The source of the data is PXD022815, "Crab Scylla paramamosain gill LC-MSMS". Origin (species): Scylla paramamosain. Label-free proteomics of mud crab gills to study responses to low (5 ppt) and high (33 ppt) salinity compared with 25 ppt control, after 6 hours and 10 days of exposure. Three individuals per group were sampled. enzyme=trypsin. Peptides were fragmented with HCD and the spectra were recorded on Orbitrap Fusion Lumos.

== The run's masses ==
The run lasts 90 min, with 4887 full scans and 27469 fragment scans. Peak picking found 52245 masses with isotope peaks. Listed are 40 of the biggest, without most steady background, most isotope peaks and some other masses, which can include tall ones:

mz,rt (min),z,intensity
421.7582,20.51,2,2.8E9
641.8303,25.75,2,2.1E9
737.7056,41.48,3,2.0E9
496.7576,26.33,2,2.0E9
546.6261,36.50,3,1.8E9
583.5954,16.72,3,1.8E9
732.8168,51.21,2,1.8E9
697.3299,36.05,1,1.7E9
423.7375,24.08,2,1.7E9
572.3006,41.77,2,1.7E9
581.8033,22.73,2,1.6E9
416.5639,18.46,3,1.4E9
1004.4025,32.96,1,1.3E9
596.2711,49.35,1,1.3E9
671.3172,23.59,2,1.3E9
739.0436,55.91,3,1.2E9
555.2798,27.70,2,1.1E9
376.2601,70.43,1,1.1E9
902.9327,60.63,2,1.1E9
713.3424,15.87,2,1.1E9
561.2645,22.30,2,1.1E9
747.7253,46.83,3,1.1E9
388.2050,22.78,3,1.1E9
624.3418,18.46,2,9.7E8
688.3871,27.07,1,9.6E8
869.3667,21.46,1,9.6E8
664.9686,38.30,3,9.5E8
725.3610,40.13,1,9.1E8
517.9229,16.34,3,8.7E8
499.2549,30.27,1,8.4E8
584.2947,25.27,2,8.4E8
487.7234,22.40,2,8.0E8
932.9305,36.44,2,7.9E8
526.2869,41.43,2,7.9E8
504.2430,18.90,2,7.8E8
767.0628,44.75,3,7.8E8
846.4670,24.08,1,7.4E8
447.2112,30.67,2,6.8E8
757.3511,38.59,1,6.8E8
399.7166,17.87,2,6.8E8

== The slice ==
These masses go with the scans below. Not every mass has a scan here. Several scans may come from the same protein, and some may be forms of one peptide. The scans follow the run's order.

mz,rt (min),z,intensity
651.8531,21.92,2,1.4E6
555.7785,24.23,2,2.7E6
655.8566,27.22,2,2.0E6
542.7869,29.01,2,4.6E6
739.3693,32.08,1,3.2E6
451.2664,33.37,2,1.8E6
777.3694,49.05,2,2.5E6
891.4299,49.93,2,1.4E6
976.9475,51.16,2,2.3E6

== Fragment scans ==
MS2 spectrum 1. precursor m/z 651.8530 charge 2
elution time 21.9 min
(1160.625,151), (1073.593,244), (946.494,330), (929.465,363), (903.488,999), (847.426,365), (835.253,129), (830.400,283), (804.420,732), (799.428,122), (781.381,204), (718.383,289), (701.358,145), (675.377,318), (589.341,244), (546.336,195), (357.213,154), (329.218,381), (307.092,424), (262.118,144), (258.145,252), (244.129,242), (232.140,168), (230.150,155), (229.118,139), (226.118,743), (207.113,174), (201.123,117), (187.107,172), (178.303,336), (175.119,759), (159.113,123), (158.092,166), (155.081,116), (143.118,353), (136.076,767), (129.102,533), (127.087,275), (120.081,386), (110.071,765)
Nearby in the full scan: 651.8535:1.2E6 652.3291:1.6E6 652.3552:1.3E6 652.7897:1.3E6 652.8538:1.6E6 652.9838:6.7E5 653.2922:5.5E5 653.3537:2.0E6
Matched peaks: 158.092 is y1-NH3; 159.113 is a2; 175.119 is y1; 187.107 is b2; 226.118 is b3-H2O; 232.140 is y2; 244.129 is b3; 258.145 is int. SGI; 329.218 is a4; 357.213 is b4; 589.341 is y5; 701.358 is y6-NH3; 718.383 is y6; 830.400 is y7-NH3; 847.426 is y7; 929.465 is y8-NH3; 946.494 is y8
Best hit: VSGIVEESVK[Carbamyl]GR 85%
Protein: Carboxylic ester hydrolase (A0A3Q7ZZH0)

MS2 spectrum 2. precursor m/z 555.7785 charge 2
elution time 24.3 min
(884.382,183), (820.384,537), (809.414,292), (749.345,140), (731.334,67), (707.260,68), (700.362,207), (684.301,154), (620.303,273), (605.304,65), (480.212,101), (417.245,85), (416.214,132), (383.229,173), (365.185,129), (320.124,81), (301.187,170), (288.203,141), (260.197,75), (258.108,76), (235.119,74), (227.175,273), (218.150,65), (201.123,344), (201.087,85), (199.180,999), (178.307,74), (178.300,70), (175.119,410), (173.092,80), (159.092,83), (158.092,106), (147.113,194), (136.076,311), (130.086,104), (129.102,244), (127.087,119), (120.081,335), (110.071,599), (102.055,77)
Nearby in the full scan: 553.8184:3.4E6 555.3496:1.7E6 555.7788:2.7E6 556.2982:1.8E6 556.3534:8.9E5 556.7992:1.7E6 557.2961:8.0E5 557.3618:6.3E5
Matched peaks: 102.055 is imm(E); 120.081 is imm(F); 129.102 is y1-H2O; 130.086 is y1-NH3; 147.113 is y1; 199.180 is a2; 201.123 is y2-NH3; 218.150 is y2; 227.175 is b2; 258.108 is int. AEG; 301.187 is y3-CH4SO; 320.124 is int. GFD; 365.185 is y3; 416.214 is y4-CH4SO; 480.212 is y4; 620.303 is y6-CH4SO; 684.301 is y6; 749.345 is y7-CH4SO; 820.384 is y8-CH4SO; 884.382 is y8
Best hit: LIAEGFDM[Oxidation]AK 99%
Protein: T-complex protein 1 subunit zeta (O3P69_000743, A0AAW0UQW5)

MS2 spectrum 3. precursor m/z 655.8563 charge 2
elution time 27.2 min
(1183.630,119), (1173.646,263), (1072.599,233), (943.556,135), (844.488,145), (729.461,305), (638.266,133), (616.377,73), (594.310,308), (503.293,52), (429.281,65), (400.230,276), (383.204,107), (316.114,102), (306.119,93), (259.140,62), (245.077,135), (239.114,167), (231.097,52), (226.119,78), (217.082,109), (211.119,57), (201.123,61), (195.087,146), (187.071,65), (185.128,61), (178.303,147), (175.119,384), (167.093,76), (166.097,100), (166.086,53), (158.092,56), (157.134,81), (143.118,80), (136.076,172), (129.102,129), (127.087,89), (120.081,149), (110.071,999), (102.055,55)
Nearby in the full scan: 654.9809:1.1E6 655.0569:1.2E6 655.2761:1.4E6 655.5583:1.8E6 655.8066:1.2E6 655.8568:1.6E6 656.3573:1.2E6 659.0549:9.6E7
Matched peaks: 102.055 is imm(E); 110.071 is imm(H); 157.134 is int. IA-CO; 158.092 is y1-NH3; 175.119 is y1; 185.128 is int. IA; 201.123 is int. VT; 211.119 is a2; 231.097 is int. TE; 239.114 is b2; 259.140 is y2-NH3; 503.293 is y5; 616.377 is y6; 729.461 is y7; 844.488 is y8; 943.556 is y9; 1072.599 is y10; 1173.646 is y11
Best hit: HTEVDIIAGVTR 99%
Protein: Carboxylic ester hydrolase (A0A3Q7ZZH0)

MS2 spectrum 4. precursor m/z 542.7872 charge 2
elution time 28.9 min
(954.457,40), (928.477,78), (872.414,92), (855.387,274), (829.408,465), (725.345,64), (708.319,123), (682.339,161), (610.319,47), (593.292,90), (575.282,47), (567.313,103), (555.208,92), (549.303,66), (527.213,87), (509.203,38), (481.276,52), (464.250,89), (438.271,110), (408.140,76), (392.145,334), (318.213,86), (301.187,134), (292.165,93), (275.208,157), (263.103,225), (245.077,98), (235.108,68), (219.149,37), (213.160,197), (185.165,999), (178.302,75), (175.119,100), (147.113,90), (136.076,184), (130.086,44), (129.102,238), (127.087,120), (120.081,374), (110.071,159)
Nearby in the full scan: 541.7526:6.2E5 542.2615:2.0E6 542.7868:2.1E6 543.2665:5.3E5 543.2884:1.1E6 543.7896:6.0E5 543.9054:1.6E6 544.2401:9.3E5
Matched peaks: 120.081 is imm(F); 129.102 is y1-H2O; 130.086 is y1-NH3; 136.076 is imm(Y); 147.113 is y1; 185.165 is a2; 213.160 is b2; 235.108 is int. FD-CO; 245.077 is int. DE; 263.103 is int. FD; 301.187 is y2-NH3; 318.213 is y2; 392.145 is int. FDE; 408.140 is int. DEY; 464.250 is y3-NH3; 481.276 is y3; 555.208 is int. FDEY; 593.292 is y4-NH3; 610.319 is y4; 708.319 is y5-NH3; 725.345 is y5; 855.387 is y6-NH3; 872.414 is y6; 954.457 is y7-NH3
Best hit: LVFDEYK[Carbamyl]K 65%; or [Carbamyl]-LVFDEYKK 20%
The doubt is over which residue is modified.
Protein: Annexin (O3P69_015822, A0AAW0T7Q6)

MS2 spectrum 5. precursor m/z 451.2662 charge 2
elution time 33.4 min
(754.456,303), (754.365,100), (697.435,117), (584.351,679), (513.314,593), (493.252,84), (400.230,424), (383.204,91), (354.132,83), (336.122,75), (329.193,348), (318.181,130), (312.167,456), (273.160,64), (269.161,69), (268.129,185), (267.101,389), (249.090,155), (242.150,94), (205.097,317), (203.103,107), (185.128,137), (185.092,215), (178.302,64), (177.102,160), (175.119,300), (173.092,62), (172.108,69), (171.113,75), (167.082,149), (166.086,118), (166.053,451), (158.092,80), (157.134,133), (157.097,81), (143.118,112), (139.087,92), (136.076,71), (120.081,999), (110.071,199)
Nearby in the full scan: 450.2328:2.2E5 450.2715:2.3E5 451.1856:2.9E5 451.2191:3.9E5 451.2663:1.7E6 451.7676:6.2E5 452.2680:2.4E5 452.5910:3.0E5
Matched peaks: 120.081 is imm(F); 143.118 is int. GL-CO; 157.134 is int. LA-CO; 158.092 is y1-NH3; 171.113 is int. GL; 175.119 is y1; 177.102 is a2; 185.128 is int. LA; 205.097 is b2; 242.150 is int. GLA; 312.167 is y3-NH3; 318.181 is b3; 329.193 is y3; 383.204 is y4-NH3; 400.230 is y4; 513.314 is y5; 584.351 is y6; 697.435 is y7; 754.456 is y8
Best hit: FGLALAPGR 99%
Protein: Superoxide dismutase (O3P69_002814, A0AAW0UQL7)

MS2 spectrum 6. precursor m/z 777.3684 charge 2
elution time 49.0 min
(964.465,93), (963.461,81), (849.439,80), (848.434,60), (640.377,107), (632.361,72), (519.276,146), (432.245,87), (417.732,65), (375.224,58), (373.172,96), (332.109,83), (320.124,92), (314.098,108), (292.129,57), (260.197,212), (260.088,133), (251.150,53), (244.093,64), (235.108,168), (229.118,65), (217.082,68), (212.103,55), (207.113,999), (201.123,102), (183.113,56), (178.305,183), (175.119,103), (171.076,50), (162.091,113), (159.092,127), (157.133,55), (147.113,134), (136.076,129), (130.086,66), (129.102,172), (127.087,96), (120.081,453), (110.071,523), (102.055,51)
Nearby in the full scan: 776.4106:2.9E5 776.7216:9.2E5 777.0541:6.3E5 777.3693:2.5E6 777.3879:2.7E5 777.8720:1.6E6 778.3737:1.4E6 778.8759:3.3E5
Matched peaks: 102.055 is imm(E); 120.081 is imm(F); 129.102 is y1-H2O; 130.086 is y1-NH3; 147.113 is y1; 183.113 is int. LS-H2O; 201.123 is int. LS; 207.113 is a2; 217.082 is int. SE; 229.118 is int. LD; 235.108 is b2; 244.093 is int. GDA; 260.088 is int. SGD; 260.197 is y2; 292.129 is b3; 314.098 is int. DSE-H2O; 320.124 is int. FGD; 332.109 is int. DSE; 373.172 is int. LSGD; 375.224 is y3; 432.245 is y4; 519.276 is y5; 632.361 is y6; 848.434 is y8; 963.461 is y9; 964.465 is y9 isotope
Best hit: SFGDALDSELSGDLK 99%
Protein: Annexin (O3P69_015822, A0AAW0T7Q6)

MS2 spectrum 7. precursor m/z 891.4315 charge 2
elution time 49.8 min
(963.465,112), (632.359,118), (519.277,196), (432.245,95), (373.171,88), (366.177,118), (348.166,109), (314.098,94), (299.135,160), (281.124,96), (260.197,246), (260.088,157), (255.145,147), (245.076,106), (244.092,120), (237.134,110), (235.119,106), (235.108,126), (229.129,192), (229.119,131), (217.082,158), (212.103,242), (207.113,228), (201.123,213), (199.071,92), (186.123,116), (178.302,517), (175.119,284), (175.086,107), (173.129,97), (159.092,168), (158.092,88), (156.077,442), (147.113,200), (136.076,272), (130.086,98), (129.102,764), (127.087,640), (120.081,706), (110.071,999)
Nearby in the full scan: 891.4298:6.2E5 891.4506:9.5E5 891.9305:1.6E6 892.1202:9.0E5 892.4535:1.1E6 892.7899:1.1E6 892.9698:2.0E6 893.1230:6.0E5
Matched peaks: 120.081 is imm(F); 129.102 is y1-H2O; 130.086 is y1-NH3; 147.113 is y1; 212.103 is b2-NH3; 229.129 is b2; 244.092 is int. GDA; 260.088 is int. SGD; 260.197 is y2; 299.135 is b3-NH3; 373.171 is int. LSGD; 432.245 is y4; 519.277 is y5; 632.359 is y6; 963.465 is y9
Best hit: GK[Carbamyl]SFGDALDSELSGDLK 25%; or [Carbamyl]-GKSFGDALDSELSGDLK 10%
The doubt is over which residue is modified.
Protein: Annexin (O3P69_015822, A0AAW0T7Q6), if the peptide is right

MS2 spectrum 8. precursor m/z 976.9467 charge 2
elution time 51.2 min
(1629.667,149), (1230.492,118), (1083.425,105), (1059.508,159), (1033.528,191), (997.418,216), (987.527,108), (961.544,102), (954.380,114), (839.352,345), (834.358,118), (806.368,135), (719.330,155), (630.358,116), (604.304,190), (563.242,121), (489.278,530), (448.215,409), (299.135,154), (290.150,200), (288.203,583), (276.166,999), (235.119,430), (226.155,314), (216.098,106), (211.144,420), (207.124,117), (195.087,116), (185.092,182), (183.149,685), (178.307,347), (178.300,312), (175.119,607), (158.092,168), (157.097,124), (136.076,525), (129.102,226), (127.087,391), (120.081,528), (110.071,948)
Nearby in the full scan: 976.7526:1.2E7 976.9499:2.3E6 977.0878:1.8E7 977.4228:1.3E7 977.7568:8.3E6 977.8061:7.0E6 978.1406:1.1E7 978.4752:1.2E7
Matched peaks: 120.081 is imm(F); 157.097 is int. PS-CO; 158.092 is y1-NH3; 175.119 is y1; 183.149 is a2; 185.092 is int. PS; 211.144 is b2; 216.098 is int. NT; 276.166 is y2; 299.135 is int. PSN; 448.215 is y4; 563.242 is y5; 839.352 is y7; 954.380 is y8; 1083.425 is y9; 1230.492 is y10; 1629.667 is y14
Best hit: LPIPSNTFEDFEDGDTR 99%
Protein: Dystroglycan 1 (O3P69_012857, A0AAW0TTL6)

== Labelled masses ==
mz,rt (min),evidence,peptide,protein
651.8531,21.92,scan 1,VSGIVEESVK[Carbamyl]GR,Carboxylic ester hydrolase (A0A3Q7ZZH0)
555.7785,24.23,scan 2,LIAEGFDM[Oxidation]AK,T-complex protein 1 subunit zeta (A0AAW0UQW5)
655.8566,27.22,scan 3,HTEVDIIAGVTR,Carboxylic ester hydrolase (A0A3Q7ZZH0)
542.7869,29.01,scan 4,LVFDEYK[Carbamyl]K (site uncertain),Annexin (A0AAW0T7Q6)
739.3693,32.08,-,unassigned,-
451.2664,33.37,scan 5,FGLALAPGR,Superoxide dismutase (A0AAW0UQL7)
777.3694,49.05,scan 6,SFGDALDSELSGDLK,Annexin (A0AAW0T7Q6)
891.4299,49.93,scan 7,GK[Carbamyl]SFGDALDSELSGDLK (only a guess),"Annexin (A0AAW0T7Q6), if the peptide is right"
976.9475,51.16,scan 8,LPIPSNTFEDFEDGDTR,Dystroglycan 1 (A0AAW0TTL6)

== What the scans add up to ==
- Scans 1 and 3: 2 peptides of Carboxylic ester hydrolase (A0A3Q7ZZH0). These scans cover residues 35-46 and 326-337 of its 582 residues.
- Scans 4 and 6: 2 peptides of Annexin (O3P69_015822, A0AAW0T7Q6). These scans cover residues 448-455 and 460-474 of its 558 residues. Scan 7 may belong here too.